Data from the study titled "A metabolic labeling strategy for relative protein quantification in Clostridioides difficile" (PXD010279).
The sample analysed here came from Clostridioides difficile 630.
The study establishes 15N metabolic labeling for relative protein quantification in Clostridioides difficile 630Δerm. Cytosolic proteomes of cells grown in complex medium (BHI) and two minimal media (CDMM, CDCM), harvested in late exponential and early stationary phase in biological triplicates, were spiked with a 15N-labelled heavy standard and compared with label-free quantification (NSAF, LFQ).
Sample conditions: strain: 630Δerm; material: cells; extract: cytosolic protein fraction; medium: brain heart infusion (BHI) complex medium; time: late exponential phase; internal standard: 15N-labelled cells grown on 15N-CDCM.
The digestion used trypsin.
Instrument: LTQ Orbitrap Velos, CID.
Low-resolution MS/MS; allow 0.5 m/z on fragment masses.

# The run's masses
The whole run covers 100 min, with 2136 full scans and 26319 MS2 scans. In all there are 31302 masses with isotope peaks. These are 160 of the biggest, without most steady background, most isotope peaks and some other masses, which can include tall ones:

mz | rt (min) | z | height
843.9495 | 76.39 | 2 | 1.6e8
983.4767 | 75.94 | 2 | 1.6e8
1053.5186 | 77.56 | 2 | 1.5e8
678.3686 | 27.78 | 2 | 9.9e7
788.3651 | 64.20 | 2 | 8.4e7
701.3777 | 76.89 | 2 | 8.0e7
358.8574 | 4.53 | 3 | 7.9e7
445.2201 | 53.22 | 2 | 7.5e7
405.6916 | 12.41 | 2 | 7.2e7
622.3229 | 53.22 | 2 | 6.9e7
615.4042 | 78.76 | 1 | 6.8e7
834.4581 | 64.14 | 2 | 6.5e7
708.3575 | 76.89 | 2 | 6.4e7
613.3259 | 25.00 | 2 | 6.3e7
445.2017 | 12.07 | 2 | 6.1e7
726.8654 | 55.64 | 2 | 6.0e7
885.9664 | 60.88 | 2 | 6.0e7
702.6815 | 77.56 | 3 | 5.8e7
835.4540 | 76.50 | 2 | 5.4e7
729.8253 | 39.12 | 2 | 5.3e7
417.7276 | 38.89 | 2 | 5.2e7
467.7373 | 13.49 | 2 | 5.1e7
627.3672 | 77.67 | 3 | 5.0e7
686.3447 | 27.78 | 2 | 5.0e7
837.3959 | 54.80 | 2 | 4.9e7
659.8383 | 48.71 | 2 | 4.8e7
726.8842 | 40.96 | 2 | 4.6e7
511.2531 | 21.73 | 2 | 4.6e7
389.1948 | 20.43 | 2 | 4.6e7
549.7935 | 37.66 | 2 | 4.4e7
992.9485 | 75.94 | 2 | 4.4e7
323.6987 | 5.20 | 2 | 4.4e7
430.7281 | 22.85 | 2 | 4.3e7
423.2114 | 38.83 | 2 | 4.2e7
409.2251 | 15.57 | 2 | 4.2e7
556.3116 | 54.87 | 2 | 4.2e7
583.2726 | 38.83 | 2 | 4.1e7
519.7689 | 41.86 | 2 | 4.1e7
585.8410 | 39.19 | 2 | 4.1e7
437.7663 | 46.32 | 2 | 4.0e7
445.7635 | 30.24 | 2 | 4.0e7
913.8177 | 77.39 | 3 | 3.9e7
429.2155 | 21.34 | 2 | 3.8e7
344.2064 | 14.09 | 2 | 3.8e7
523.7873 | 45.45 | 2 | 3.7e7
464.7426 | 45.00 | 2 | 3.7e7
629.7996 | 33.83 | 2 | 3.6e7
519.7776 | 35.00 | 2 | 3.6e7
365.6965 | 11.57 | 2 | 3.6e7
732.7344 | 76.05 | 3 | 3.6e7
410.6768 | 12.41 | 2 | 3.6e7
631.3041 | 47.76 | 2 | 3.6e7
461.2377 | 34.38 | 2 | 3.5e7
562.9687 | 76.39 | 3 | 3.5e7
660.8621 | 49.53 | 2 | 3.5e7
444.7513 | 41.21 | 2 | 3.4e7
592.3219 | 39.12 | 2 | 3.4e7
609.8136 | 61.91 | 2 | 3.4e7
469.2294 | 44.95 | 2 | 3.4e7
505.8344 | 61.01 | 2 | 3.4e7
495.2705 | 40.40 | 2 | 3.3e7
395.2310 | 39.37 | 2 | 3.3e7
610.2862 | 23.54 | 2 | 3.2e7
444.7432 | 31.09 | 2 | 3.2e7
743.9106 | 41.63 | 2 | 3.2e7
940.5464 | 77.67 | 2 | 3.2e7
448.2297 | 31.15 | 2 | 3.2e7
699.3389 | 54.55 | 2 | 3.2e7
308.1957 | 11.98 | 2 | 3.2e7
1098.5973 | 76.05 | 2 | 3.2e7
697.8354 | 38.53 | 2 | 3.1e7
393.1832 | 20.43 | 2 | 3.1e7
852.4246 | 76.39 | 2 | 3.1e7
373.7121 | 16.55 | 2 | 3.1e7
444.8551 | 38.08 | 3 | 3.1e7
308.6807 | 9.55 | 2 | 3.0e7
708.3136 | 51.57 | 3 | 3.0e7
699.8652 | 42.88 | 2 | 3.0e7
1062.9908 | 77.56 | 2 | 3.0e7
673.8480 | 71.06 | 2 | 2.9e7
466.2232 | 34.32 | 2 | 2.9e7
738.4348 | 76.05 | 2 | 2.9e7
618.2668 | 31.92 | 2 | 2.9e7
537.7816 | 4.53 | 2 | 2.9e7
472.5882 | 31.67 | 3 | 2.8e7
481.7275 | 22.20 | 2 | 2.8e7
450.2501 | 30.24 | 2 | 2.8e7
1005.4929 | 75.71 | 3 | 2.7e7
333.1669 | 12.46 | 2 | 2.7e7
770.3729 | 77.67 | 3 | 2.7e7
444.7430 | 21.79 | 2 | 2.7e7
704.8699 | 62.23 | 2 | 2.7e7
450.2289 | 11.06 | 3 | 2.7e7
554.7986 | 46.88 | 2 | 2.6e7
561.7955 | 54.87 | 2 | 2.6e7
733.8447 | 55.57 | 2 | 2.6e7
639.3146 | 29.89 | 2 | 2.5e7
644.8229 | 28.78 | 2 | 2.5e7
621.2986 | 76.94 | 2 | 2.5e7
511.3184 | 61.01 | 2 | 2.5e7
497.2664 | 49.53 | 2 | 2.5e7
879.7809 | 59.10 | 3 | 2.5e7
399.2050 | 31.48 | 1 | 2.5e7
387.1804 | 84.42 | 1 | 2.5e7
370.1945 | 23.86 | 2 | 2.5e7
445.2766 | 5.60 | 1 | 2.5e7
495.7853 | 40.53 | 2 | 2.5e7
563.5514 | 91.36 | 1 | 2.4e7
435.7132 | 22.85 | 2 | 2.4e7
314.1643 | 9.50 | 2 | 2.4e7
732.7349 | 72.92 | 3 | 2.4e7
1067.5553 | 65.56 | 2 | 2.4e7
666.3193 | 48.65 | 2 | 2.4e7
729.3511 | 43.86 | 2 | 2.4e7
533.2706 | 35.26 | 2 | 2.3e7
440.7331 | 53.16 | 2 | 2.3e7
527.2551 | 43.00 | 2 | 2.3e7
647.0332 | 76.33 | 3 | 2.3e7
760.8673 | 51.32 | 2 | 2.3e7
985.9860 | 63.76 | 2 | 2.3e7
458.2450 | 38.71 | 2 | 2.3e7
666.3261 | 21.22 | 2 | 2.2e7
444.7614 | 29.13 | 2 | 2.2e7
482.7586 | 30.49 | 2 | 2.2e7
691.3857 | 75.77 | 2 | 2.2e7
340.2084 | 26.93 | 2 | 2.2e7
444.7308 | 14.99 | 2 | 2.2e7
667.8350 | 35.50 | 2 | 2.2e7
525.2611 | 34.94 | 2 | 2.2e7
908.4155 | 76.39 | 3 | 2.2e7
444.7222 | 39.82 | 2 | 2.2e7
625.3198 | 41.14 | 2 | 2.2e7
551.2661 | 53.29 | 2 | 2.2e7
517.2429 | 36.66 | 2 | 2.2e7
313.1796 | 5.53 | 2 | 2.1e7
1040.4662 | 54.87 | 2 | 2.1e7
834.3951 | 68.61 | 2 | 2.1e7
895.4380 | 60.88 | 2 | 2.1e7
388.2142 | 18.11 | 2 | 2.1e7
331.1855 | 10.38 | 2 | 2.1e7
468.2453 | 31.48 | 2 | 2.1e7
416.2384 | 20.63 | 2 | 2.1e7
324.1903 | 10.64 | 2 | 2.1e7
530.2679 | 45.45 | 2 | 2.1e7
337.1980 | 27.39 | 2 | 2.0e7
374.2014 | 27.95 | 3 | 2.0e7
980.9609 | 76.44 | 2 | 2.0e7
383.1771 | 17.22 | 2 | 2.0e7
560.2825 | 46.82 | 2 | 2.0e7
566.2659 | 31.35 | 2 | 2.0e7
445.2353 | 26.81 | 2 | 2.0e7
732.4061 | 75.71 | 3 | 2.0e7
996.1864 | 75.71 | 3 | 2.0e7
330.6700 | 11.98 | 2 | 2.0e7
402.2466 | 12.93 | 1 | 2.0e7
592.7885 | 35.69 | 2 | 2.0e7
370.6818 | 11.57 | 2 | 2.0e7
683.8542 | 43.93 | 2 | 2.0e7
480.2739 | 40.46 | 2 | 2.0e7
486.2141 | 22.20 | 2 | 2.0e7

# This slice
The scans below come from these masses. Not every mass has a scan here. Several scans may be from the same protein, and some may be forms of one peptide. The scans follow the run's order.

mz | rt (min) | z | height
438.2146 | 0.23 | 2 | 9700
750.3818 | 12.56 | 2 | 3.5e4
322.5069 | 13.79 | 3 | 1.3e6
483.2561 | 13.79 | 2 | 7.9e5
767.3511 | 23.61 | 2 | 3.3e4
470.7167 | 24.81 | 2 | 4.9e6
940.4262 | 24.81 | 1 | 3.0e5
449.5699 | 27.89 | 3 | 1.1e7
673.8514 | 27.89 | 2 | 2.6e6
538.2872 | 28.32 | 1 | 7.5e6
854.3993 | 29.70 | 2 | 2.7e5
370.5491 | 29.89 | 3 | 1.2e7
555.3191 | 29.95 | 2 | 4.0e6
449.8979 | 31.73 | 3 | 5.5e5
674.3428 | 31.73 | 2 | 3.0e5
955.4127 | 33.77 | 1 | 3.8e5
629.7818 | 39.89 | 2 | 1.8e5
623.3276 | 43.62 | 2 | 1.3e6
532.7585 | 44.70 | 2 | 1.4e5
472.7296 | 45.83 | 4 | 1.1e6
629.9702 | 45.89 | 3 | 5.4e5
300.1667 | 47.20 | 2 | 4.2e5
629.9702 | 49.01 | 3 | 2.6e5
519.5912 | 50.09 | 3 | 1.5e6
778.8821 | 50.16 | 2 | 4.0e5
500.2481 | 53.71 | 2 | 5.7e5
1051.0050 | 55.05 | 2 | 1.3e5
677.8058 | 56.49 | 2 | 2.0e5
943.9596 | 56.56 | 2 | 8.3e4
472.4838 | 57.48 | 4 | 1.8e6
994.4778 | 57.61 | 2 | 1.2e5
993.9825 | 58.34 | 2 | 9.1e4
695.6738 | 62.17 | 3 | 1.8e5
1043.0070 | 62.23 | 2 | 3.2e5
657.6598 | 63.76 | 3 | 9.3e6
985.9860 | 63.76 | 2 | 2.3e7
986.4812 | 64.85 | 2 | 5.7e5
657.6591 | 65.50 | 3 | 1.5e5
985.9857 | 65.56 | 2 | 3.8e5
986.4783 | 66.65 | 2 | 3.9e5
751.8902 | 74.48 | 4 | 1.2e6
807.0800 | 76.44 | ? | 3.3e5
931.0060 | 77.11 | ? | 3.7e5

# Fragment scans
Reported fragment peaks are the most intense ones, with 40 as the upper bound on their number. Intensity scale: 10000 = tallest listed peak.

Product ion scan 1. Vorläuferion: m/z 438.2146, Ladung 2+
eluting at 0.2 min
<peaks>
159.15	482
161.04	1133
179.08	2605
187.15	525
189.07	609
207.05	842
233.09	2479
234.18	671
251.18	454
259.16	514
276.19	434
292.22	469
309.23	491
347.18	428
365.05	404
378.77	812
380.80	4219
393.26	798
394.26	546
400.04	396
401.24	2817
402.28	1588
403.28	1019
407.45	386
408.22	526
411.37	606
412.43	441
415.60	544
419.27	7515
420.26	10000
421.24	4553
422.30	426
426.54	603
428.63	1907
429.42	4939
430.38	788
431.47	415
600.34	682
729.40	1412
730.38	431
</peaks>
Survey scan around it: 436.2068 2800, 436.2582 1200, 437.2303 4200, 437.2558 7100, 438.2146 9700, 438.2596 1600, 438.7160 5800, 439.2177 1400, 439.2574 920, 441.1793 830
Assignment: DREQAEK
Confidence in the match: strong
From: CRISPR-associated helicase cas3 (SAMEA1402366_01975, A0AB74R3P6)
Peak labels: y2 (276.19), y3 (347.18), y6^2+ (380.80), b3 (401.24), b5 (600.34), b6 (729.40), y2-17 (259.16), prec-18^2+ (429.42), b6 isotope (730.38)

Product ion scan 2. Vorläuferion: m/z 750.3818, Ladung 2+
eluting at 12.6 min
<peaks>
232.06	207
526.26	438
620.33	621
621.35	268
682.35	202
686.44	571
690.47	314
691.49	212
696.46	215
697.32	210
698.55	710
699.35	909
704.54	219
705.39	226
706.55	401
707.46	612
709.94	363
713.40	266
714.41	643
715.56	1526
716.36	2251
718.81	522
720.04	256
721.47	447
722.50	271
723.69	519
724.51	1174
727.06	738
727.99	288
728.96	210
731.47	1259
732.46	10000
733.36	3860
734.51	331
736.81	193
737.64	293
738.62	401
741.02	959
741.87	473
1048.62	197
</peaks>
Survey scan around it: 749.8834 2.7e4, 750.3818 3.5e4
Assignment: no confident match

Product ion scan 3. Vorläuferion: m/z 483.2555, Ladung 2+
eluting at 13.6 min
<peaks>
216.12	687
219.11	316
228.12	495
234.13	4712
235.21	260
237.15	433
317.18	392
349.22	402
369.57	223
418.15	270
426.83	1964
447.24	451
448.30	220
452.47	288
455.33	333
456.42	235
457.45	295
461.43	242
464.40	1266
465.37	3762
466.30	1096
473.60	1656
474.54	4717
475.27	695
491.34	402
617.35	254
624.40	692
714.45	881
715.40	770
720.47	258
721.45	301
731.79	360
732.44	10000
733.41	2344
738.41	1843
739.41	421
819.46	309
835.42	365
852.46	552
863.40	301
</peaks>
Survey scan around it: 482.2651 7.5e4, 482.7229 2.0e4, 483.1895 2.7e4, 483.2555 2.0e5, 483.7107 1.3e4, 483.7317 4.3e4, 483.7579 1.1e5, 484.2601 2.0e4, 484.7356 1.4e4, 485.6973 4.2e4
Assignment: INNFKDSK
Confidence in the match: very strong
From: (R)-2-hydroxy-4-methylpentanoate CoA-transferase (hadA, Q5U921)
Peak labels: y2 (234.13), y3 (349.22), y5 (624.40), y6 (738.41), y7 (852.46), y7^2+ (426.83), b2 (228.12), b5 (617.35), b6 (732.44), b7 (819.46), y2-18 (216.12), y6-18 (720.47), y6-17 (721.45), y7-17 (835.42), b6-18 (714.45), prec-18^2+ (474.54), b6 isotope (733.41), y6 isotope (739.41)

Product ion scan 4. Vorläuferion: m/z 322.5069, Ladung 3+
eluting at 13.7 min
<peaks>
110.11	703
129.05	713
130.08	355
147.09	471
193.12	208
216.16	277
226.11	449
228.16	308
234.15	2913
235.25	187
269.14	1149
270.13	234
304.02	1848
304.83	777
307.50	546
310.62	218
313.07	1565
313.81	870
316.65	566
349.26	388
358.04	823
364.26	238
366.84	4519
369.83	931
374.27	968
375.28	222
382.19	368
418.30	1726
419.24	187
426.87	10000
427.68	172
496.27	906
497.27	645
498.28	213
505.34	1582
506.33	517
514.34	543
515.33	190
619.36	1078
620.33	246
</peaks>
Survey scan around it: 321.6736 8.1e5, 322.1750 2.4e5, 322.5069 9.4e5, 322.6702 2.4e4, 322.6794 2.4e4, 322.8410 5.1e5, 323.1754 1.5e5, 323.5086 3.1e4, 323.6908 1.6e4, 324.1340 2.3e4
The same neutral mass as scan 3, in a different charge state and at about the same time. Shared peaks include scan 3's b2, y2, y3 and y7^2+.
Assignment: INNFKDSK
Confidence in the match: strong
From: (R)-2-hydroxy-4-methylpentanoate CoA-transferase (hadA, Q5U921)
Peak labels: y1 (147.09), y2 (234.15), y3 (349.26), y5^2+ (313.07), y6^2+ (369.83), y7^2+ (426.87), b2 (228.16), b6^2+ (366.84), y2-18 (216.16), y5-18^2+ or y5-17^2+ (304.02), b6-18^2+ or b6-17^2+ (358.04)

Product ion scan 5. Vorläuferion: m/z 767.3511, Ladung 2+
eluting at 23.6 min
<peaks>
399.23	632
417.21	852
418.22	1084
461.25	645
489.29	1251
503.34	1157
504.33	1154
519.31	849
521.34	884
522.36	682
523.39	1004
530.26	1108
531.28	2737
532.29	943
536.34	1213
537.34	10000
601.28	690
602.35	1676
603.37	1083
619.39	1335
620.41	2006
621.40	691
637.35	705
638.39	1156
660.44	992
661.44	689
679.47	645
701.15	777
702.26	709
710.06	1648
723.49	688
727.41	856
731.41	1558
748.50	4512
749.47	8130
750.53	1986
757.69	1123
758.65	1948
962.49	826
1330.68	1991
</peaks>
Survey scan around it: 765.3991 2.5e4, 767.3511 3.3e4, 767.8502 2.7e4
Assignment: DVNDKNNNMIGN(deam)GK
Confidence in the match: strong
From: Solute-binding lipoprotein (CD630_11310, Q18AZ4)
Peak labels: y5 (489.29), y6 (620.41), y9 (962.49), y12^2+ (660.44), y13^2+ (710.06), b9^2+ (523.39), b12 (1330.68), y6-18 (602.35), y13-18^2+ (701.15), prec-18^2+ (758.65), y6 isotope (621.40)

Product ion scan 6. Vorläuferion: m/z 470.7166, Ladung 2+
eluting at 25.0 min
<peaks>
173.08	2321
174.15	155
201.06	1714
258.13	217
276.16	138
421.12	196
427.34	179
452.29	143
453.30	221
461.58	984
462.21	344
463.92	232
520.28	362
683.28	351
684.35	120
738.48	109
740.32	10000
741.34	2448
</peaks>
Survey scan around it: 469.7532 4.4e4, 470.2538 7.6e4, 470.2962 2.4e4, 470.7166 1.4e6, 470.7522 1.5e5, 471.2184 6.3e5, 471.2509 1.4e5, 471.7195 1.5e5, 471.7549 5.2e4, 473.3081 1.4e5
Assignment: SLGYDEEK
Confidence in the match: very strong
From: (R)-2-hydroxy-4-methylpentanoate CoA-transferase (hadA, Q5U921)
Peak labels: y2 (276.16), y4 (520.28), y5 (683.28), y6 (740.32), b2 (201.06), b4 (421.12), a2 (173.08), prec-18^2+ (461.58), y5 isotope (684.35), y6 isotope (741.34)

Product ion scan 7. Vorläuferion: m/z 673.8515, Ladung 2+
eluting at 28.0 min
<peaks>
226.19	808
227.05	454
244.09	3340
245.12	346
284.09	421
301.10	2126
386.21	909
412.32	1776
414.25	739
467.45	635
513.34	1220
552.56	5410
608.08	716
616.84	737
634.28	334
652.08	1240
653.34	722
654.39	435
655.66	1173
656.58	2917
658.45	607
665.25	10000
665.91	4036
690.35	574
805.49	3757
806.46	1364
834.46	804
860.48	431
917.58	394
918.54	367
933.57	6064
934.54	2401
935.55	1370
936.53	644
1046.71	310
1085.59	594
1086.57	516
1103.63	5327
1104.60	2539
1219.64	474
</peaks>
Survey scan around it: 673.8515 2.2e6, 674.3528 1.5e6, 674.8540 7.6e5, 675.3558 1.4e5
Assignment: NEGIKEYTPAPK
Confidence in the match: very strong
From: (R)-2-hydroxy-4-methylpentanoate CoA-transferase (hadA, Q5U921)
Peak labels: y4 (412.32), y5 (513.34), y7 (805.49), y8 (933.57), y8^2+ (467.45), y9 (1046.71), y10 (1103.63), y11^2+ (616.84), b2 (244.09), b3 (301.10), b4 (414.25), b7 (834.46), y6-18 (658.45), y11-18^2+ (608.08), b3-17 (284.09), b6-18 (653.34), b8-18 (917.58), a4 (386.21), y2-18 or b2-18 (226.19), y10^2+ or b10^2+ (552.56), prec-18^2+ (665.25), y7 isotope (806.46), y8 isotope (934.54), y10 isotope (1104.60)

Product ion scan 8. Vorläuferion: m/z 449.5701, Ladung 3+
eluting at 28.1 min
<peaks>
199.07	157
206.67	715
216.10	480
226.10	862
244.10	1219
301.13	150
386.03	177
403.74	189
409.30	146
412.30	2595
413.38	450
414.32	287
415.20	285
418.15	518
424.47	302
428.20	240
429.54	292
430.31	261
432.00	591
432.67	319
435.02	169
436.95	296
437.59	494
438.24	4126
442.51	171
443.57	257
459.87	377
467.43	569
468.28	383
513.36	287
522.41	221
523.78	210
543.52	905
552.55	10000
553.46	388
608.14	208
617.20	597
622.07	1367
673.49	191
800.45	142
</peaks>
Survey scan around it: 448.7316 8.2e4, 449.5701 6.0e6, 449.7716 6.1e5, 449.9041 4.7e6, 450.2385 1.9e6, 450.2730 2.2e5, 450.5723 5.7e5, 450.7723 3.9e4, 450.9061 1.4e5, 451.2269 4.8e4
The same neutral mass as scan 7, in a different charge state and at about the same time. Shared peaks include that scan's b2, b3, y4, y5 and y8^2+.
Assignment: NEGIKEYTPAPK
Confidence in the match: very strong
From: (R)-2-hydroxy-4-methylpentanoate CoA-transferase (hadA, Q5U921)
Peak labels: y4 (412.30), y4^2+ (206.67), y5 (513.36), y8^2+ (467.43), y9^2+ (523.78), b2 (244.10), b3 (301.13), a2 (216.10), b2-18 or y2-18 (226.10), b10-18^2+ or y10-18^2+ (543.52), y10^2+ or b10^2+ (552.55), y4 isotope (413.38)

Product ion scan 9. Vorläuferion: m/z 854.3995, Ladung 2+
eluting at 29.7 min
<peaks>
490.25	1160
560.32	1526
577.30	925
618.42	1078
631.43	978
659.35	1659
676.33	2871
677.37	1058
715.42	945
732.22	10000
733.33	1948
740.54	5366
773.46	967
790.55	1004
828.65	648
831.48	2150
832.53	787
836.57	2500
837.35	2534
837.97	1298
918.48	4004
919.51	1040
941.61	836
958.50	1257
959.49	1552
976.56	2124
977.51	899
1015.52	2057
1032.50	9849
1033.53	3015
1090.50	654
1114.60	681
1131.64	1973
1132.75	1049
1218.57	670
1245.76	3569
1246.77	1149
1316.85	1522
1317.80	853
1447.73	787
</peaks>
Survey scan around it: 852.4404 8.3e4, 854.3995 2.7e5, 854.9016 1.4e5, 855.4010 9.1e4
Assignment: VEYANVNSVNQNDNK
Confidence in the match: very strong
From: Solute-binding lipoprotein (CD630_11310, Q18AZ4)
Peak labels: y4 (490.25), y5 (618.42), y6 (732.22), y7 (831.48), y8 (918.48), y9 (1032.50), y10 (1131.64), y11 (1245.76), y12 (1316.85), y13^2+ (740.54), b5 (577.30), b6 (676.33), b7 (790.55), b9 (976.56), b10 (1090.50), b11 (1218.57), b13 (1447.73), y6-17 (715.42), y9-17 (1015.52), y10-17 (1114.60), b5-17 (560.32), b6-17 (659.35), b7-17 (773.46), b9-18 (958.50), b9-17 (959.49), b6 isotope (677.37), y6 isotope (733.33), y7 isotope (832.53), y8 isotope (919.51), b9 isotope (977.51), y9 isotope (1033.53), y10 isotope (1132.75), y11 isotope (1246.77), y12 isotope (1317.80)

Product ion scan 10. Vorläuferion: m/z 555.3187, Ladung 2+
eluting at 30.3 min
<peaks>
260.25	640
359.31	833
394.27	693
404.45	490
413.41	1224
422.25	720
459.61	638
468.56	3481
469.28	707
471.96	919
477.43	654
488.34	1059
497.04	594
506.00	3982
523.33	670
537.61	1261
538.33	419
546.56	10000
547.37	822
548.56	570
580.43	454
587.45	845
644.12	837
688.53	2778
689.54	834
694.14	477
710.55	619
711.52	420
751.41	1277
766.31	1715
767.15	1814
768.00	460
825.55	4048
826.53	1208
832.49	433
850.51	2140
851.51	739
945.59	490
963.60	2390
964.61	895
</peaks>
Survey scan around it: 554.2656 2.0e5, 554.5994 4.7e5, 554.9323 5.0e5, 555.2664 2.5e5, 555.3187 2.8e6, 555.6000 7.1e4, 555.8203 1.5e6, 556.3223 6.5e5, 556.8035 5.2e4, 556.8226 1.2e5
Assignment: VGQHTVEVLK
Confidence in the match: very strong
From: (R)-2-hydroxy-4-methylpentanoate CoA-transferase (hadA, Q5U921)
Peak labels: y2 (260.25), y3 (359.31), y4 (488.34), y5 (587.45), y6 (688.53), y7 (825.55), y7^2+ (413.41), y8^2+ (477.43), y9^2+ (506.00), b4 (422.25), b5 (523.33), b7 (751.41), b8 (850.51), b9 (963.60), y8-18^2+ (468.56), b8-18 (832.49), b9-18 (945.59), a4 (394.27), prec-18^2+ (546.56), y6 isotope (689.54), y7 isotope (826.53), b8 isotope (851.51), b9 isotope (964.61)

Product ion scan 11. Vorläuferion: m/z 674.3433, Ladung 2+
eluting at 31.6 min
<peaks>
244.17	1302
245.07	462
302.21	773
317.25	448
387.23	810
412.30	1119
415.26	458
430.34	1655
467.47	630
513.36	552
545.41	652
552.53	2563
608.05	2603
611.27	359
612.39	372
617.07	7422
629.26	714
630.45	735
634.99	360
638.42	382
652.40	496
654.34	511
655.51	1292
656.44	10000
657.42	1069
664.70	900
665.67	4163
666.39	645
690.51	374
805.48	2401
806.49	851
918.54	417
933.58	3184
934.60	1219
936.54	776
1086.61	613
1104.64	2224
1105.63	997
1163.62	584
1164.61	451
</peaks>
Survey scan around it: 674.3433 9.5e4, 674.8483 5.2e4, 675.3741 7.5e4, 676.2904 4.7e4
Compared with scan 8, the neutral mass is about 0.98 Da heavier. Shared peaks include that scan's y4, y5 and y8^2+.
Assignment: N(deam)EGIKEYTPAPK
Confidence in the match: very strong
From: (R)-2-hydroxy-4-methylpentanoate CoA-transferase (hadA, Q5U921)
Peak labels: y2 (244.17), y4 (412.30), y5 (513.36), y7 (805.48), y8 (933.58), y8^2+ (467.47), y10^2+ (552.53), y11^2+ (617.07), b3 (302.21), b4 (415.26), b8 (936.54), b10 (1104.64), y11-18^2+ (608.05), b6-18 (654.34), b6-17 (655.51), b8-18 (918.54), a4 (387.23), prec-18^2+ (665.67), y7 isotope (806.49), y8 isotope (934.60), b10 isotope (1105.63)

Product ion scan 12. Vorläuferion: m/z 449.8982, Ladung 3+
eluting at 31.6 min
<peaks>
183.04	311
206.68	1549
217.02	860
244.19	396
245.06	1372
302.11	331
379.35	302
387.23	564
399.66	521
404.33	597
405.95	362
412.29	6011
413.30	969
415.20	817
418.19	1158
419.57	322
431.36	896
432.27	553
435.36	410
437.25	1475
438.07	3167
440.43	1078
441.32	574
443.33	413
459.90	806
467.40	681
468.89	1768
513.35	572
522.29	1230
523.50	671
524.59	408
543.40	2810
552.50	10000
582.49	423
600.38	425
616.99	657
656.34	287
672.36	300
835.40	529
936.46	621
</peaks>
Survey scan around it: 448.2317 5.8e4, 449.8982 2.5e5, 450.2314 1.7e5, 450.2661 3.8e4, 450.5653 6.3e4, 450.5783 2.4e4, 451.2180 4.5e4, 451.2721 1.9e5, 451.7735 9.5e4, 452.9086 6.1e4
Same neutral mass as scan 11, in a different charge state and at about the same time. The peaks in common include that scan's b4, b8, y2, y4, y5, y8^2+, y10^2+ and y11^2+.
Assignment: N(deam)EGIKEYTPAPK
Confidence in the match: very strong
From: (R)-2-hydroxy-4-methylpentanoate CoA-transferase (hadA, Q5U921)
Peak labels: y2 (244.19), y4 (412.29), y4^2+ (206.68), y5 (513.35), y8^2+ (467.40), y10^2+ (552.50), y11^2+ (616.99), b2 (245.06), b3 (302.11), b4 (415.20), b5 (543.40), b6 (672.36), b7 (835.40), b7^2+ (418.19), b8 (936.46), b8^2+ (468.89), b8-18^2+ (459.90), a2 (217.02), a4 (387.23), y4 isotope (413.30)

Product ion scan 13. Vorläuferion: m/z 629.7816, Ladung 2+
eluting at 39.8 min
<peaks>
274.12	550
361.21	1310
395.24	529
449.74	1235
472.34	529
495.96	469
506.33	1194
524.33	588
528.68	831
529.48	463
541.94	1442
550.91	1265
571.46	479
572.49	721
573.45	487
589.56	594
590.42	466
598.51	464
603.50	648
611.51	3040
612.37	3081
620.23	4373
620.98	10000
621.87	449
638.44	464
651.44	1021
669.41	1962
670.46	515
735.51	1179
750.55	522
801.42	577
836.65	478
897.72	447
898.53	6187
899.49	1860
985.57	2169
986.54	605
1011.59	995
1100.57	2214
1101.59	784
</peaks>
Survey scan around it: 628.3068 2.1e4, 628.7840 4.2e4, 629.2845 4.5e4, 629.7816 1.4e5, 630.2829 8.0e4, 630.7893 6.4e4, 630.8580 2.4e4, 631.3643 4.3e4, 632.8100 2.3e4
Assignment: SADSPYNEFTK
Confidence in the match: very strong
From: Solute-binding lipoprotein (CD630_11310, Q18AZ4)
Peak labels: y3 (395.24), y4 (524.33), y5 (638.44), y6 (801.42), y7 (898.53), y7^2+ (449.74), y8 (985.57), y9 (1100.57), y9^2+ (550.91), b3 (274.12), b4 (361.21), b7 (735.51), b9 (1011.59), y4-18 (506.33), y9-18^2+ (541.94), prec-18^2+ (620.98), y7 isotope (899.49), y8 isotope (986.54), y9 isotope (1101.59)

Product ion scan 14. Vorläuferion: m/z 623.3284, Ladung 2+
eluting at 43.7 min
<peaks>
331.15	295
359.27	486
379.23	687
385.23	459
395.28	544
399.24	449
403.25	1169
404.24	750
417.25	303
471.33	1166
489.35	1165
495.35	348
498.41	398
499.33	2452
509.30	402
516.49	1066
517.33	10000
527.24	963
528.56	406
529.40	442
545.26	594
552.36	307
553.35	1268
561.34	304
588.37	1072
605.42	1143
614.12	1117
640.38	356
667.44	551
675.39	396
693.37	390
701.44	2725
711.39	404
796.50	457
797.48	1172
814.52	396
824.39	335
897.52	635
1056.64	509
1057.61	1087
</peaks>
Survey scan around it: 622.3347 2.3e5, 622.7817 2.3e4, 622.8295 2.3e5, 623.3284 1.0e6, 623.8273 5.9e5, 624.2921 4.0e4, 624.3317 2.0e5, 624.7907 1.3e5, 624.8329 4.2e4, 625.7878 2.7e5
Assignment: ESNTILAINDR
Confidence in the match: strong
From: CRISPR-associated negative autoregulator (CD630_24530, Q182E1)
Peak labels: y4 (517.33), y5 (588.37), y6 (701.44), b3 (331.15), b5 (545.26), y4-18 (499.33), y7-18 (796.50), y7-17 (797.48), y8-18 (897.52), b5-18 (527.24), b6-18 (640.38), b7-18 (711.39), b8-18 (824.39), prec-18^2+ (614.12)

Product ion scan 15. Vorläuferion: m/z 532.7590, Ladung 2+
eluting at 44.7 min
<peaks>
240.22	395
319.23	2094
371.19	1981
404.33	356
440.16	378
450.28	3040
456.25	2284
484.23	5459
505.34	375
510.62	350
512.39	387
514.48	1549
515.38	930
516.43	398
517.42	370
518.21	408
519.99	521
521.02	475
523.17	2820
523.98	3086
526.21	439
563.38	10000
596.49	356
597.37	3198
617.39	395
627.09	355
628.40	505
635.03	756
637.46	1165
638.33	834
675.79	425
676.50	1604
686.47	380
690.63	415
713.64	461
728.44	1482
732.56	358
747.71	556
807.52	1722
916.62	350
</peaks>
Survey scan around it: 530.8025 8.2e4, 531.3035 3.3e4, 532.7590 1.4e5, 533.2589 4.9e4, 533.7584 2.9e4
Assignment: EQMILMGDK
Confidence in the match: very strong
From: Biotin carboxylase (accC, Q187P8)
Peak labels: y3 (319.23), y4 (450.28), y5 (563.38), y6 (676.50), y7 (807.52), y7^2+ (404.33), b2-18 (240.22), b3-18 (371.19), b4-18 (484.23), b5-18 (597.37), b6-18 (728.44), prec-18^2+ (523.98)

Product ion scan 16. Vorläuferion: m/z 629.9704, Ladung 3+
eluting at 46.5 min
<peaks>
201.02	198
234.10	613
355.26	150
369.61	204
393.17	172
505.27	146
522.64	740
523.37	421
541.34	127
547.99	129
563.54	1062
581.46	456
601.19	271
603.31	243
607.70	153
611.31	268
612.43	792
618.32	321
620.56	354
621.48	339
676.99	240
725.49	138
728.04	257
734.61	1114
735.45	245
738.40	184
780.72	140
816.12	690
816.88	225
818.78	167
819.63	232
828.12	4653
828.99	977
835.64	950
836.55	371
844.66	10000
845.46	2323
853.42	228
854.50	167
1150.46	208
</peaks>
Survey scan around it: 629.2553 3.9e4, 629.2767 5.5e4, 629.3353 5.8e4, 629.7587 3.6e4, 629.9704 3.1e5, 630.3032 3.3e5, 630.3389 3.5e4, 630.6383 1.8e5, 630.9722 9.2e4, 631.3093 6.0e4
Compared with scan 4, the neutral mass is about 922.39 Da heavier. The peaks in common include that scan's y2 and y6^2+. Moved by the same mass, divided by the ion's charge: scan 4's b2 to 1150.46 (b10 here), b6^2+ to 828.12 (b14^2+ here).
Assignment: SLGYDEEKIN(deam)NFKDSK
Confidence in the match: very strong
From: (R)-2-hydroxy-4-methylpentanoate CoA-transferase (hadA, Q5U921)
Peak labels: y2 (234.10), y6 (738.40), y6^2+ (369.61), y7 (853.42), y10^2+ (612.43), y11^2+ (676.99), y12^2+ (734.61), y13^2+ (816.12), y14^2+ (844.66), y14^3+ (563.54), y15^3+ (601.19), b10 (1150.46), b14^2+ (828.12), b15^3+ (581.46), y10-18^2+ (603.31), y14-18^2+ (835.64)

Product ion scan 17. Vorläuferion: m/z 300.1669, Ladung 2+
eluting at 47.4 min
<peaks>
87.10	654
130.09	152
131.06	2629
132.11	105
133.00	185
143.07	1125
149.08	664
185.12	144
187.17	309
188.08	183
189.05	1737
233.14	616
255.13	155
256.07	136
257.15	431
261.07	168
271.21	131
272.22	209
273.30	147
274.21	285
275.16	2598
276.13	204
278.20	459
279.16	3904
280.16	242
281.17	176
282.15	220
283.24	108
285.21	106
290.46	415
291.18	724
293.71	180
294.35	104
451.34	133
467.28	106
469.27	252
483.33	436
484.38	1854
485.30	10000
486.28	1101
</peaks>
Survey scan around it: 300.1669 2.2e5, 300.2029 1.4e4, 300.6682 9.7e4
Assignment: no confident match

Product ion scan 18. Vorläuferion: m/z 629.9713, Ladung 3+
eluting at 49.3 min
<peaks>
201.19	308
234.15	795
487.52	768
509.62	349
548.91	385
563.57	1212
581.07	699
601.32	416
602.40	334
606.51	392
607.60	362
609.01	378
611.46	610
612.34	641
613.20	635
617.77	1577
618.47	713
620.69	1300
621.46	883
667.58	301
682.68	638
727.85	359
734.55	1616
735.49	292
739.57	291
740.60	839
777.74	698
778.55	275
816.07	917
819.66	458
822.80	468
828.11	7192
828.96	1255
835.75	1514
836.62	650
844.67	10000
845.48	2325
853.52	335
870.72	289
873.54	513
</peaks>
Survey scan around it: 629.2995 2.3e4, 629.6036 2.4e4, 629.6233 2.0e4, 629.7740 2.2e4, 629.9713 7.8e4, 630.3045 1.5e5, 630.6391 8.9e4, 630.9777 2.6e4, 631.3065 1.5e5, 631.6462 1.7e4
Same precursor as scan 16, but 3 min later. A modification may sit on another residue here, which would move the fragments between the two sites. Shared peaks include that scan's b14^2+, y2, y7, y10^2+, y12^2+, y13^2+, y14^2+ and y14^3+.
Assignment: SLGYDEEKINN(deam)FKDSK
Confidence in the match: moderate
Alternative assignments: SLGYDEEKIN(deam)NFKDSK [very weak]
Localization is not certain.
From: (R)-2-hydroxy-4-methylpentanoate CoA-transferase (hadA, Q5U921)
Peak labels under the best match: y2 (234.15), y7 (853.52), y10^2+ (612.34), y12^2+ (734.55), y13^2+ (816.07), y14^2+ (844.67), y14^3+ (563.57), b2 (201.19), b14^2+ (828.11), y14-18^2+ or y14-17^2+ (835.75)

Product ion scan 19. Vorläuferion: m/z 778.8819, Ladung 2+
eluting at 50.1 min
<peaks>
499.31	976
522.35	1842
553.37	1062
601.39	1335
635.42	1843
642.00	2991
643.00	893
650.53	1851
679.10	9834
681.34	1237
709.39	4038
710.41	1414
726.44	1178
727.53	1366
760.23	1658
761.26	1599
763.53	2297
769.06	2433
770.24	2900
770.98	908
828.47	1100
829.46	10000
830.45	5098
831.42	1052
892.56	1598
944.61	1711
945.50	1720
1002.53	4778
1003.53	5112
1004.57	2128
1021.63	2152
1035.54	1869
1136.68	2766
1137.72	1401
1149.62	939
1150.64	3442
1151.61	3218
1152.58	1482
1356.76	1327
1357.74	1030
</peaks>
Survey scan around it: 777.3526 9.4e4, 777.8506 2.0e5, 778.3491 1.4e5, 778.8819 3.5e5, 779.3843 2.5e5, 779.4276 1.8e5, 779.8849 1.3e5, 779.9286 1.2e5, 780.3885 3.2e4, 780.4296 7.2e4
Relative to scan 6, the neutral mass is about 616.33 Da heavier. Shifted by that mass: scan 6's y2 to 892.56 (y7 here), y4 to 1136.68 (y9 here), y6 to 1356.76 (y11 here).
Assignment: SLGYDEEKINNFK
Confidence in the match: very strong
From: (R)-2-hydroxy-4-methylpentanoate CoA-transferase (hadA, Q5U921)
Peak labels: y4 (522.35), y5 (635.42), y6 (763.53), y7 (892.56), y8 (1021.63), y9 (1136.68), y10^2+ (650.53), y11 (1356.76), y11^2+ (679.10), b9 (1035.54), b10 (1149.62), prec-18^2+ (770.24), y9 isotope (1137.72), y11 isotope (1357.74)

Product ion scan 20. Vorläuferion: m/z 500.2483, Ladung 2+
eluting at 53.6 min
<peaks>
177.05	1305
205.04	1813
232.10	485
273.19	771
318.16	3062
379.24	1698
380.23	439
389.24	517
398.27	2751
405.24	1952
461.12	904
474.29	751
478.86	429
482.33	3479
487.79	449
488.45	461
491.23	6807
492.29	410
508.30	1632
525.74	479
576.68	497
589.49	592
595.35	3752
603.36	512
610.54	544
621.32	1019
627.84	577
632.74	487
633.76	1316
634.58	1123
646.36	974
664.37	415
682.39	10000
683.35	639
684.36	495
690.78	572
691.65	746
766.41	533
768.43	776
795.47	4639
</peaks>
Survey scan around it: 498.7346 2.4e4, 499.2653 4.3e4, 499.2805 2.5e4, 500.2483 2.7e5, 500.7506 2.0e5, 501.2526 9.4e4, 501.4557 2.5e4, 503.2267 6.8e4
Assignment: GFLSSEFGR
Confidence in the match: very strong
From: CRISPR-associated negative autoregulator (CD630_24530, Q182E1)
Peak labels: y2 (232.10), y3 (379.24), y4 (508.30), y5 (595.35), y6 (682.39), y7 (795.47), y7^2+ (398.27), b2 (205.04), b3 (318.16), b4 (405.24), b6 (621.32), b7 (768.43), y6-18 (664.37), b5-18 (474.29), b6-18 (603.36), a2 (177.05), prec-18^2+ (491.23), y3 isotope (380.23), y6 isotope (683.35)

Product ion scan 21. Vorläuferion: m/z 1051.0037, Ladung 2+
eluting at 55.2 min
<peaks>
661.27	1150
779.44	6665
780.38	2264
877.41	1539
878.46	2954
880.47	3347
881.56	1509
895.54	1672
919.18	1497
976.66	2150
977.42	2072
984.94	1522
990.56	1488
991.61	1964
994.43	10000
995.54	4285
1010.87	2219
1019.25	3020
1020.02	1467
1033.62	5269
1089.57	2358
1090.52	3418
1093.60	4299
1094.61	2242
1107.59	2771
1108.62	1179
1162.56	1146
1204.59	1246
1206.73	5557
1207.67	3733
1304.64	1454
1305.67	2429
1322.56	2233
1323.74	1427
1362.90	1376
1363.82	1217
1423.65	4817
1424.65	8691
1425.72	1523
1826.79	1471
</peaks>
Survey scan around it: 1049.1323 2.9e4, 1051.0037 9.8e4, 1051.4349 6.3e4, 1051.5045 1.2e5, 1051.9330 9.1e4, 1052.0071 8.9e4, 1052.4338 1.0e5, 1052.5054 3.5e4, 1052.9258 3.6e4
Assignment: TYDSGNTGVLVNTPVM(ox)FRN
Confidence in the match: very strong
From: (R)-2-hydroxy-4-methylpentanoate CoA-transferase (hadA, Q5U921)
Peak labels: y6 (779.44), y7 (880.47), y8 (994.43), y9 (1093.60), y10 (1206.73), y12 (1362.90), y17^2+ (919.18), b9 (895.54), b11 (1107.59), b13 (1322.56), b9-18 (877.41), b9-17 (878.46), b10-18 (990.56), b11-18 (1089.57), b11-17 (1090.52), b12-17 (1204.59), b13-18 (1304.64), y18-18^2+ or b10-17 (991.61), y11 or b13-17 (1305.67), y6 isotope (780.38), y7 isotope (881.56), y8 isotope (995.54), y9 isotope (1094.61), b11 isotope (1108.62), y10 isotope (1207.67), b13 isotope (1323.74), y12 isotope (1363.82)

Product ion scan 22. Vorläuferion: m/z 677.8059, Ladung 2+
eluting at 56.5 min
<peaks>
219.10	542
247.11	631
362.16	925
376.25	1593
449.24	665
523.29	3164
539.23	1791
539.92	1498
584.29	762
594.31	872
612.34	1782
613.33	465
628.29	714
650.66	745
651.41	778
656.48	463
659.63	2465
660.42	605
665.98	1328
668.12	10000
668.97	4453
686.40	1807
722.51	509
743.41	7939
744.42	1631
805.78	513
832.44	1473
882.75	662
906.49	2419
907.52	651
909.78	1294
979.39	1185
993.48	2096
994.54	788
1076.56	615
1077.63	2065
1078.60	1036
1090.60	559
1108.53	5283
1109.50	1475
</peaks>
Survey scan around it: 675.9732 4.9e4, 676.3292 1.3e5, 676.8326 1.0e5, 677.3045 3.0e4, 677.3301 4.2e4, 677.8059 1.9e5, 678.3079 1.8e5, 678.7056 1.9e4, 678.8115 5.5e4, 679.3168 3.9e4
Assignment: VFDSYGYFGSGR
Confidence in the match: very strong
From: asparaginase (ansB, Q182K2)
Peak labels: y4 (376.25), y5 (523.29), y6 (686.40), y7 (743.41), y8 (906.49), y9 (993.48), y10 (1108.53), y11^2+ (628.29), b2 (247.11), b3 (362.16), b4 (449.24), b5 (612.34), b7 (832.44), b8 (979.39), y10-18 (1090.60), b5-18 (594.31), b6-18 (651.41), a2 (219.10), a5 (584.29), b5 isotope (613.33), y7 isotope (744.42), y8 isotope (907.52), y9 isotope (994.54), y10 isotope (1109.50)

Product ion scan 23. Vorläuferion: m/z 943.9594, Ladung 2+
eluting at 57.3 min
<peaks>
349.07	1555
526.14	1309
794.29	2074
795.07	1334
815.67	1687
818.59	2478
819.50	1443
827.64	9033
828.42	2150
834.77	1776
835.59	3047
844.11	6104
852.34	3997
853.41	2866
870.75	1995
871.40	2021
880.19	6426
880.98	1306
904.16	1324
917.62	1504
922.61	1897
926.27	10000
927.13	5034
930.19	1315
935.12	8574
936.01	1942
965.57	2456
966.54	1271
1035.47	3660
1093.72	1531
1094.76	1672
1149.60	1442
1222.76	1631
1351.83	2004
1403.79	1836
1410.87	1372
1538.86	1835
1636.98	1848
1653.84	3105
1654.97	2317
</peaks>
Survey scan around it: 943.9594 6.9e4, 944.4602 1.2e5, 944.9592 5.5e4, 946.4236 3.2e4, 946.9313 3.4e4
Against scan 19, the neutral mass is about 330.15 Da heavier. The peaks in common include scan 19's b9 and b10. Moved by the same mass: scan 19's y4 to 852.34 (y7 here), y5 to 965.57 (y8 here), y6 to 1093.72 (y9 here), y7 to 1222.76 (y10 here), y8 to 1351.83 (y11 here).
Assignment: SLGYDEEKINNFKDSK
Confidence in the match: very strong
From: (R)-2-hydroxy-4-methylpentanoate CoA-transferase (hadA, Q5U921)
Peak labels: y3 (349.07), y7 (852.34), y8 (965.57), y9 (1093.72), y10 (1222.76), y11 (1351.83), y13^2+ (815.67), y14^2+ (844.11), b7 (794.29), b8 (922.61), b9 (1035.47), b10 (1149.60), b12 (1410.87), b13 (1538.86), b14 (1653.84), b14^2+ (827.64), prec-18^2+ (935.12), y8 isotope (966.54), b14 isotope (1654.97)

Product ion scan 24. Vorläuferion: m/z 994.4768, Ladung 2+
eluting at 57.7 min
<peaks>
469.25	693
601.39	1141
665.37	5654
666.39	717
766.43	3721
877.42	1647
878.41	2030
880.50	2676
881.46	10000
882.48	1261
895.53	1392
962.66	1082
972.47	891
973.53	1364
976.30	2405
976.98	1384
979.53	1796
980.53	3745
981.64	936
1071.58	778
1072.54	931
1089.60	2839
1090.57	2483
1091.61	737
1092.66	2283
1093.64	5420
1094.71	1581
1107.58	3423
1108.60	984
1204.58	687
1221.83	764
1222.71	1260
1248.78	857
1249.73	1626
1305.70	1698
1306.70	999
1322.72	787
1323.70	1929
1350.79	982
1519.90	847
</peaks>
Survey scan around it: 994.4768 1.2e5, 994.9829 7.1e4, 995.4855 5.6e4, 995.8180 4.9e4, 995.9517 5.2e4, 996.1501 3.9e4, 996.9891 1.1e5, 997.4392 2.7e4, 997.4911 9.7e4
Relative to scan 21, the neutral mass is about 113.05 Da lighter. The peaks in common include scan 21's b9 and b11. Moved by the same mass: scan 21's y8 to 881.46 (y7 here), y9 to 980.53 (y8 here), y10 to 1093.64 (y9 here), y12 to 1249.73 (y11 here).
Assignment: TYDSGNTGVLVN(deam)TPVM(ox)FR
Confidence in the match: strong
From: (R)-2-hydroxy-4-methylpentanoate CoA-transferase (hadA, Q5U921)
Peak labels: y3 (469.25), y5 (665.37), y6 (766.43), y7 (881.46), y8 (980.53), y9 (1093.64), y11 (1249.73), y12 (1350.79), b9 (895.53), b11 (1107.58), b12 (1222.71), b13 (1323.70), b15 (1519.90), b9-18 (877.42), b9-17 (878.41), b11-18 (1089.60), b12-18 (1204.58), b13-18 (1305.70), y5 isotope (666.39), y7 isotope (882.48), y8 isotope (981.64), y9 isotope (1094.71), b11 isotope (1108.60), b13-18 isotope (1306.70)

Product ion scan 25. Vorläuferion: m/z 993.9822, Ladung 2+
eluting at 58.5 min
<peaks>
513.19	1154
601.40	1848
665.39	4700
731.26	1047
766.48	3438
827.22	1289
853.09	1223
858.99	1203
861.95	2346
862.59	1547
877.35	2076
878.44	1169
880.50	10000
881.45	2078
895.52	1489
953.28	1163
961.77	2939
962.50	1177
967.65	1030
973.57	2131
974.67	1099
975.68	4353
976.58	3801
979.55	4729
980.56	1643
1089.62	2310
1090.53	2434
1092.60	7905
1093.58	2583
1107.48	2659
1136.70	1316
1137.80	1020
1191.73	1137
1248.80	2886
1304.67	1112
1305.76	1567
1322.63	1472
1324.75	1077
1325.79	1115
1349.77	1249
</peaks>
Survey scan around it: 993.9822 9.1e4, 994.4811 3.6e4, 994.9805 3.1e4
Compared with scan 24, this peptide measures about 0.99 Da lighter. Shared peaks include scan 24's b9, b11, y5 and y6.
Assignment: TYDSGNTGVLVNTPVM(ox)FR
Confidence in the match: very strong
From: (R)-2-hydroxy-4-methylpentanoate CoA-transferase (hadA, Q5U921)
Peak labels: y5 (665.39), y6 (766.48), y7 (880.50), y8 (979.55), y9 (1092.60), y10 (1191.73), y11 (1248.80), y12 (1349.77), y16^2+ (861.95), b9 (895.52), b11 (1107.48), b13 (1322.63), y8-17 (962.50), b9-18 (877.35), b11-18 (1089.62), b11-17 (1090.53), b13-18 (1304.67), b9-18 isotope (878.44), y7 isotope (881.45), y8 isotope (980.56), y9 isotope (1093.58)

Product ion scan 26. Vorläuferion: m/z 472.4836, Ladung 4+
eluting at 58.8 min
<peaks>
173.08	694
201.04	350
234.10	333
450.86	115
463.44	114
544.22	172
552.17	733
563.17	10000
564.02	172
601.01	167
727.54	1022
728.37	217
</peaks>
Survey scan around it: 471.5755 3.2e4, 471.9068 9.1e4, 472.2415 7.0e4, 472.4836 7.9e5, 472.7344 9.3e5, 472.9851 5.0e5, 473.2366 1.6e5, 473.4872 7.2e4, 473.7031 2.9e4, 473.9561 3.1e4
Assignment: SLGYDEEKINNFKDSK
Confidence in the match: strong
From: (R)-2-hydroxy-4-methylpentanoate CoA-transferase (hadA, Q5U921)
Peak labels: y2 (234.10), y14^3+ (563.17), b2 (201.04), b14^3+ (552.17), a2 (173.08)

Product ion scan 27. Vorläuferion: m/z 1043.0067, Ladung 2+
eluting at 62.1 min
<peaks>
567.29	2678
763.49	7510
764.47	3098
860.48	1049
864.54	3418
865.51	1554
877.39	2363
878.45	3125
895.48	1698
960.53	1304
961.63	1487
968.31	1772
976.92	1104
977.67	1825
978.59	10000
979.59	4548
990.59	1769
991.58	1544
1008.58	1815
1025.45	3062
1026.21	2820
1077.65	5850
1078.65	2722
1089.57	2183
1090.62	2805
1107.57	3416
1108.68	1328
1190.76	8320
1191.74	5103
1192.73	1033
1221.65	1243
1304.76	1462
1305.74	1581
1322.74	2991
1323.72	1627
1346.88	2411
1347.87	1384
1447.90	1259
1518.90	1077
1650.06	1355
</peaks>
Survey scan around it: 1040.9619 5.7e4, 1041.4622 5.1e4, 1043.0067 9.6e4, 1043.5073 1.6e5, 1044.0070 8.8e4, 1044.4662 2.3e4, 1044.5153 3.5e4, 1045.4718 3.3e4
Compared with scan 21, this peptide measures about 15.99 Da lighter. Shared peaks include that scan's b9, b11 and b13. Moved by the same mass: scan 21's y6 to 763.49, y7 to 864.54, y8 to 978.59, y9 to 1077.65, y10 to 1190.76.
Assignment: TYDSGNTGVLVNTPVMFRN
Confidence in the match: very strong
From: (R)-2-hydroxy-4-methylpentanoate CoA-transferase (hadA, Q5U921)
Peak labels: y4 (567.29), y6 (763.49), y7 (864.54), y8 (978.59), y9 (1077.65), y10 (1190.76), y12 (1346.88), y13 (1447.90), b9 (895.48), b10 (1008.58), b11 (1107.57), b12 (1221.65), b13 (1322.74), b15 (1518.90), y8-18 (960.53), y8-17 (961.63), b9-18 (877.39), b9-17 (878.45), b10-18 (990.59), b11-18 (1089.57), b11-17 (1090.62), b13-18 (1304.76), b13-17 (1305.74), y6 isotope (764.47), y7 isotope (865.51), y8 isotope (979.59), y9 isotope (1078.65), b11 isotope (1108.68), y10 isotope (1191.74), b13 isotope (1323.72), y12 isotope (1347.87)

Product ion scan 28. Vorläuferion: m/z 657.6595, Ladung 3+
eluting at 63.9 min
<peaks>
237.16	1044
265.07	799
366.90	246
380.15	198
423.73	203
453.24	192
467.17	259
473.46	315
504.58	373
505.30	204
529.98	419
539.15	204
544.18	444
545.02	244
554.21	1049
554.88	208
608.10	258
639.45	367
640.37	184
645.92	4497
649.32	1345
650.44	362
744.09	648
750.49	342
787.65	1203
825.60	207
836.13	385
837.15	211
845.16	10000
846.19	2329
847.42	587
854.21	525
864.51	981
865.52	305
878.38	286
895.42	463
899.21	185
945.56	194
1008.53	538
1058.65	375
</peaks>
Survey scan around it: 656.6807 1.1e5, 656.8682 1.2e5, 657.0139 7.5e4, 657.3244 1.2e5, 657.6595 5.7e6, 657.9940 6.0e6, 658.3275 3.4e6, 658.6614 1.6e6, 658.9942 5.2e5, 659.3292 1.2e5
Compared with scan 25, the neutral mass is about 15.99 Da lighter. Shared peaks include that scan's b9. Moved by the same mass, divided by the ion's charge: scan 25's y5 to 649.32, y6 to 750.49, y7 to 864.51, y16^2+ to 854.21.
Assignment: TYDSGNTGVLVNTPVMFR
Confidence in the match: very strong
From: (R)-2-hydroxy-4-methylpentanoate CoA-transferase (hadA, Q5U921)
Peak labels: y3 (453.24), y5 (649.32), y6 (750.49), y7 (864.51), y9^2+ (539.15), y16^2+ (854.21), b2 (265.07), b3 (380.15), b4 (467.17), b9 (895.42), b10 (1008.53), b11^2+ (554.21), b16^2+ (825.60), y9-18 (1058.65), y9-18^2+ (529.98), y14-18^2+ (744.09), y15-18^2+ (787.65), y16-18^2+ (845.16), b9-17 (878.38), a2 (237.16), y5 isotope (650.44), y7 isotope (865.52)

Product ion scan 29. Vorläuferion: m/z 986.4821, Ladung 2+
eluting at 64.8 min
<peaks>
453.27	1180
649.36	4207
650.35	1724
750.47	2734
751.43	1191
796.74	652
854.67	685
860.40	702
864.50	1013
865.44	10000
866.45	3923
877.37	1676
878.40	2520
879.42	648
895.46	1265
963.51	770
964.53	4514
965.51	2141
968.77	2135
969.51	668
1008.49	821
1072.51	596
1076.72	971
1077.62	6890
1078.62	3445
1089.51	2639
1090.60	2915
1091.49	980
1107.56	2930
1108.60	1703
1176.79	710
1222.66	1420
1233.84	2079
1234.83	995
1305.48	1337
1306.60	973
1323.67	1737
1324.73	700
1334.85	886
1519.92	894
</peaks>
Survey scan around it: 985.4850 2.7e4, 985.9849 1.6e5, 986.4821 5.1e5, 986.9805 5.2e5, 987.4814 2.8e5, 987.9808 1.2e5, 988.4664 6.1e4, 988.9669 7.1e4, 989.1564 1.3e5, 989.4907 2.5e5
Relative to scan 28, this peptide measures about 0.99 Da heavier. Recurring here: scan 28's b9, b10, y3, y5, y6 and y16^2+.
Assignment: TYDSGNTGVLVN(deam)TPVMFR
Confidence in the match: very strong
From: (R)-2-hydroxy-4-methylpentanoate CoA-transferase (hadA, Q5U921)
Peak labels: y3 (453.27), y5 (649.36), y6 (750.47), y7 (865.44), y8 (964.53), y9 (1077.62), y10 (1176.79), y11 (1233.84), y12 (1334.85), y16^2+ (854.67), b9 (895.46), b10 (1008.49), b11 (1107.56), b12 (1222.66), b13 (1323.67), b9-18 (877.37), b9-17 (878.40), b11-18 (1089.51), b11-17 (1090.60), y5 isotope (650.35), y6 isotope (751.43), y7 isotope (866.45), b9-17 isotope (879.42), y8 isotope (965.51), y9 isotope (1078.62), b11-17 isotope (1091.49), b11 isotope (1108.60), y11 isotope (1234.83), b13 isotope (1324.73)

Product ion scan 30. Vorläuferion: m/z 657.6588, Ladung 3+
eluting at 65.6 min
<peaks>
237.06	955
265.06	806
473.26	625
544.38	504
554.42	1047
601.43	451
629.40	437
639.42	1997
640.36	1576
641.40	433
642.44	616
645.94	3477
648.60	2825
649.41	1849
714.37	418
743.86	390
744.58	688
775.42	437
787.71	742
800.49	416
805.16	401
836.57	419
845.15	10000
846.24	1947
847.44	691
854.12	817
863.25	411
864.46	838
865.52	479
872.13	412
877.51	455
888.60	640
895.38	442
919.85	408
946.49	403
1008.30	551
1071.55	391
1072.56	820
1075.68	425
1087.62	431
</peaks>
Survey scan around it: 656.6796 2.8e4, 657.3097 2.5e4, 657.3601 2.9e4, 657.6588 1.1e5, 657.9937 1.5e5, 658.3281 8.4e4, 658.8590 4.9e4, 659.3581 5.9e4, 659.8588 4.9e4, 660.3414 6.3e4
Same precursor as scan 28, but 2 min later. Shared peaks include that scan's b2, b9, b10, b11^2+, y7 and y16^2+.
Assignment: TYDSGNTGVLVNTPVMFR
Confidence in the match: strong
From: (R)-2-hydroxy-4-methylpentanoate CoA-transferase (hadA, Q5U921)
Peak labels: y7 (864.46), y16^2+ (854.12), b2 (265.06), b9 (895.38), b10 (1008.30), b11^2+ (554.42), y8-17 (946.49), y16-18^2+ (845.15), a2 (237.06), y7 isotope (865.52)

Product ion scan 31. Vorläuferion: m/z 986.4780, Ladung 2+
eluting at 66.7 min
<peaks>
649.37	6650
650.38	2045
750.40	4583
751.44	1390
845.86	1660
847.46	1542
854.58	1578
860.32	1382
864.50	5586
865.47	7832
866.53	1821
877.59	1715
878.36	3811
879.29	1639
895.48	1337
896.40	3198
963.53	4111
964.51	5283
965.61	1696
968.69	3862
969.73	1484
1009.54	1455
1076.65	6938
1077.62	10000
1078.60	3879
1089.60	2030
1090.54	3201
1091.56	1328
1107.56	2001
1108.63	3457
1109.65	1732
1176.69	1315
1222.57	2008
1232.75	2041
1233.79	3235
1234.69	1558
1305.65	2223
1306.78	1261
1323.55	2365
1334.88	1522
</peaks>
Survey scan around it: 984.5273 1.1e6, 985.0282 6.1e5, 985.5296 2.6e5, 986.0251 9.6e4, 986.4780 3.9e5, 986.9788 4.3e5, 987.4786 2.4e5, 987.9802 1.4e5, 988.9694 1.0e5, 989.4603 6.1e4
Assignment: TYDSGN(deam)TGVLVNTPVMFR
Confidence in the match: very weak
Alternative assignments: TYDSGNTGVLVN(deam)TPVMFR [very weak]
Localization is not certain.
From: (R)-2-hydroxy-4-methylpentanoate CoA-transferase (hadA, Q5U921), if the peptide is right
Peak labels under the best match: y5 (649.37), y6 (750.40), y7 (864.50), y8 (963.53), y9 (1076.65), y11 (1232.75), y16^2+ (854.58), b9 (896.40), b10 (1009.54), b11 (1108.63), b12 (1222.57), b13 (1323.55), y7-17 (847.46), b9-18 (878.36), b11-18 (1090.54), b13-18 (1305.65), y5 isotope (650.38), y6 isotope (751.44), b9-18 isotope (879.29), b11 isotope (1109.65), b13-18 isotope (1306.78)

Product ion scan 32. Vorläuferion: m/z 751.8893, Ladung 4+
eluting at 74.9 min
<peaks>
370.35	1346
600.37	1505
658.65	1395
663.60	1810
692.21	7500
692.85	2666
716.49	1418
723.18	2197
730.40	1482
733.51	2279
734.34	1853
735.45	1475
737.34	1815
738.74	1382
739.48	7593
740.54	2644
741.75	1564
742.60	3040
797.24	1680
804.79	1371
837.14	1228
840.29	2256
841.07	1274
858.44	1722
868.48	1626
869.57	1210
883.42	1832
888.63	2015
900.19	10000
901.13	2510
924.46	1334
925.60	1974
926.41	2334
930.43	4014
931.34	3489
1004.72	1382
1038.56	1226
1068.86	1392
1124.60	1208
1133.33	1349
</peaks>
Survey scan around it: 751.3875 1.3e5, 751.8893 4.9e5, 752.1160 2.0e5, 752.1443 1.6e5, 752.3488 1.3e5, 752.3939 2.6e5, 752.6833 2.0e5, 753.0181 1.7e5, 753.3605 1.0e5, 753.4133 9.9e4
Assignment: DIEKETVDFKPNFDESLKEPSVLPAR selected as M+1
Confidence in the match: strong
From: DNA gyrase subunit A (gyrA, Q18C90)
Peak labels: y7 (739.48), y7^2+ (370.35), y8 (868.48), y12^2+ (663.60), y16^2+ (900.19), y18^3+ (692.21), b6 (716.49), b8 (930.43), b17^2+ (1004.72), b18^2+ (1068.86), b19^2+ (1133.33), y21^3+ or b7-18 (797.24), b14^2+ or y22^3+ (840.29), y7 isotope (740.54)

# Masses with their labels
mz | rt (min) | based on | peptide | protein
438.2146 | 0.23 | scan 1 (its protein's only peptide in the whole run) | DREQAEK | CRISPR-associated helicase cas3 (A0AB74R3P6) (rests on one peptide)
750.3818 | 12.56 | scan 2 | not assigned | -
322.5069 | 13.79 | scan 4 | INNFKDSK | hadA
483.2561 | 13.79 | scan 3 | INNFKDSK | hadA
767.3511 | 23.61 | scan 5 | DVNDKNNNMIGN(deam)GK | Solute-binding lipoprotein (Q18AZ4)
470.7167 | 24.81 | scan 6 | SLGYDEEK | hadA
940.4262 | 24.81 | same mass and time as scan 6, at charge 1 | SLGYDEEK | hadA
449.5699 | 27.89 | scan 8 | NEGIKEYTPAPK | hadA
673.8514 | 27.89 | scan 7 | NEGIKEYTPAPK | hadA
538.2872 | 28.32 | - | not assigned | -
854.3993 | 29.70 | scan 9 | VEYANVNSVNQNDNK | Solute-binding lipoprotein (Q18AZ4)
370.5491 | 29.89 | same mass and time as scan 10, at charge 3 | VGQHTVEVLK | hadA
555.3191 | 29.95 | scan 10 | VGQHTVEVLK | hadA
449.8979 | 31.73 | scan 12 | N(deam)EGIKEYTPAPK | hadA
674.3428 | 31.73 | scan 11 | N(deam)EGIKEYTPAPK | hadA
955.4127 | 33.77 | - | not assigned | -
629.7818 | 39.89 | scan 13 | SADSPYNEFTK | Solute-binding lipoprotein (Q18AZ4)
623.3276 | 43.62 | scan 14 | ESNTILAINDR | CRISPR-associated negative autoregulator (Q182E1)
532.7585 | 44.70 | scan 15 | EQMILMGDK | accC
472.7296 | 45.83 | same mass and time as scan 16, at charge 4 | SLGYDEEKIN(deam)NFKDSK | hadA
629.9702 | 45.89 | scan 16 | SLGYDEEKIN(deam)NFKDSK | hadA
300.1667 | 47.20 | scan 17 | not assigned | -
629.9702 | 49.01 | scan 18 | SLGYDEEKINN(deam)FKDSK (site uncertain) | hadA
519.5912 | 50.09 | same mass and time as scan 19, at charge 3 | SLGYDEEKINNFK | hadA
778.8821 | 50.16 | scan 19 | SLGYDEEKINNFK | hadA
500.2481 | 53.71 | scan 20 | GFLSSEFGR | CRISPR-associated negative autoregulator (Q182E1)
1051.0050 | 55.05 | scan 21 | TYDSGNTGVLVNTPVM(ox)FRN | hadA
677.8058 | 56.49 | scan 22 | VFDSYGYFGSGR | ansB
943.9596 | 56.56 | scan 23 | SLGYDEEKINNFKDSK | hadA
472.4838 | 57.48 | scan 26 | SLGYDEEKINNFKDSK | hadA
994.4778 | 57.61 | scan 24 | TYDSGNTGVLVN(deam)TPVM(ox)FR | hadA
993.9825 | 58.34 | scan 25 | TYDSGNTGVLVNTPVM(ox)FR | hadA
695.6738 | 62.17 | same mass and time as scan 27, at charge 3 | TYDSGNTGVLVNTPVMFRN | hadA
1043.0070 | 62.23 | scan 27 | TYDSGNTGVLVNTPVMFRN | hadA
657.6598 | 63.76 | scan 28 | TYDSGNTGVLVNTPVMFR | hadA
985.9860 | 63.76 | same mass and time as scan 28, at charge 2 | TYDSGNTGVLVNTPVMFR | hadA
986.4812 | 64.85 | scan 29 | TYDSGNTGVLVN(deam)TPVMFR | hadA
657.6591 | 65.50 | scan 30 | TYDSGNTGVLVNTPVMFR | hadA
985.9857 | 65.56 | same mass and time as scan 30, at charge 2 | TYDSGNTGVLVNTPVMFR | hadA
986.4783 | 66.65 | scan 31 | TYDSGN(deam)TGVLVNTPVMFR (only a guess) | hadA, if the peptide is right
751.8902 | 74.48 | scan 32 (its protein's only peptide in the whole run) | DIEKETVDFKPNFDESLKEPSVLPAR selected as M+1 | gyrA (rests on one peptide)
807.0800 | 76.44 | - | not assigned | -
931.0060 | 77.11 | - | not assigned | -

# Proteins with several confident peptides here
- Scans 3, 4, 6, 7, 8, 10, 11, 12, 16, 18, 19, 21, 23, 24, 25, 26, 27, 28, 29 and 30: 8 peptides of (R)-2-hydroxy-4-methylpentanoate CoA-transferase (hadA, Q5U921). These scans cover residues 340-395 of its 399 residues. Scan 31 may belong here too.
- Scans 5, 9 and 13: 3 peptides of Solute-binding lipoprotein (CD630_11310, Q18AZ4). These scans cover residues 132-142, 184-197 and 350-364 of its 571 residues.
- Scans 14 and 20: 2 peptides of CRISPR-associated negative autoregulator (CD630_24530, Q182E1). These scans cover residues 139-147 and 287-297 of its 338 residues.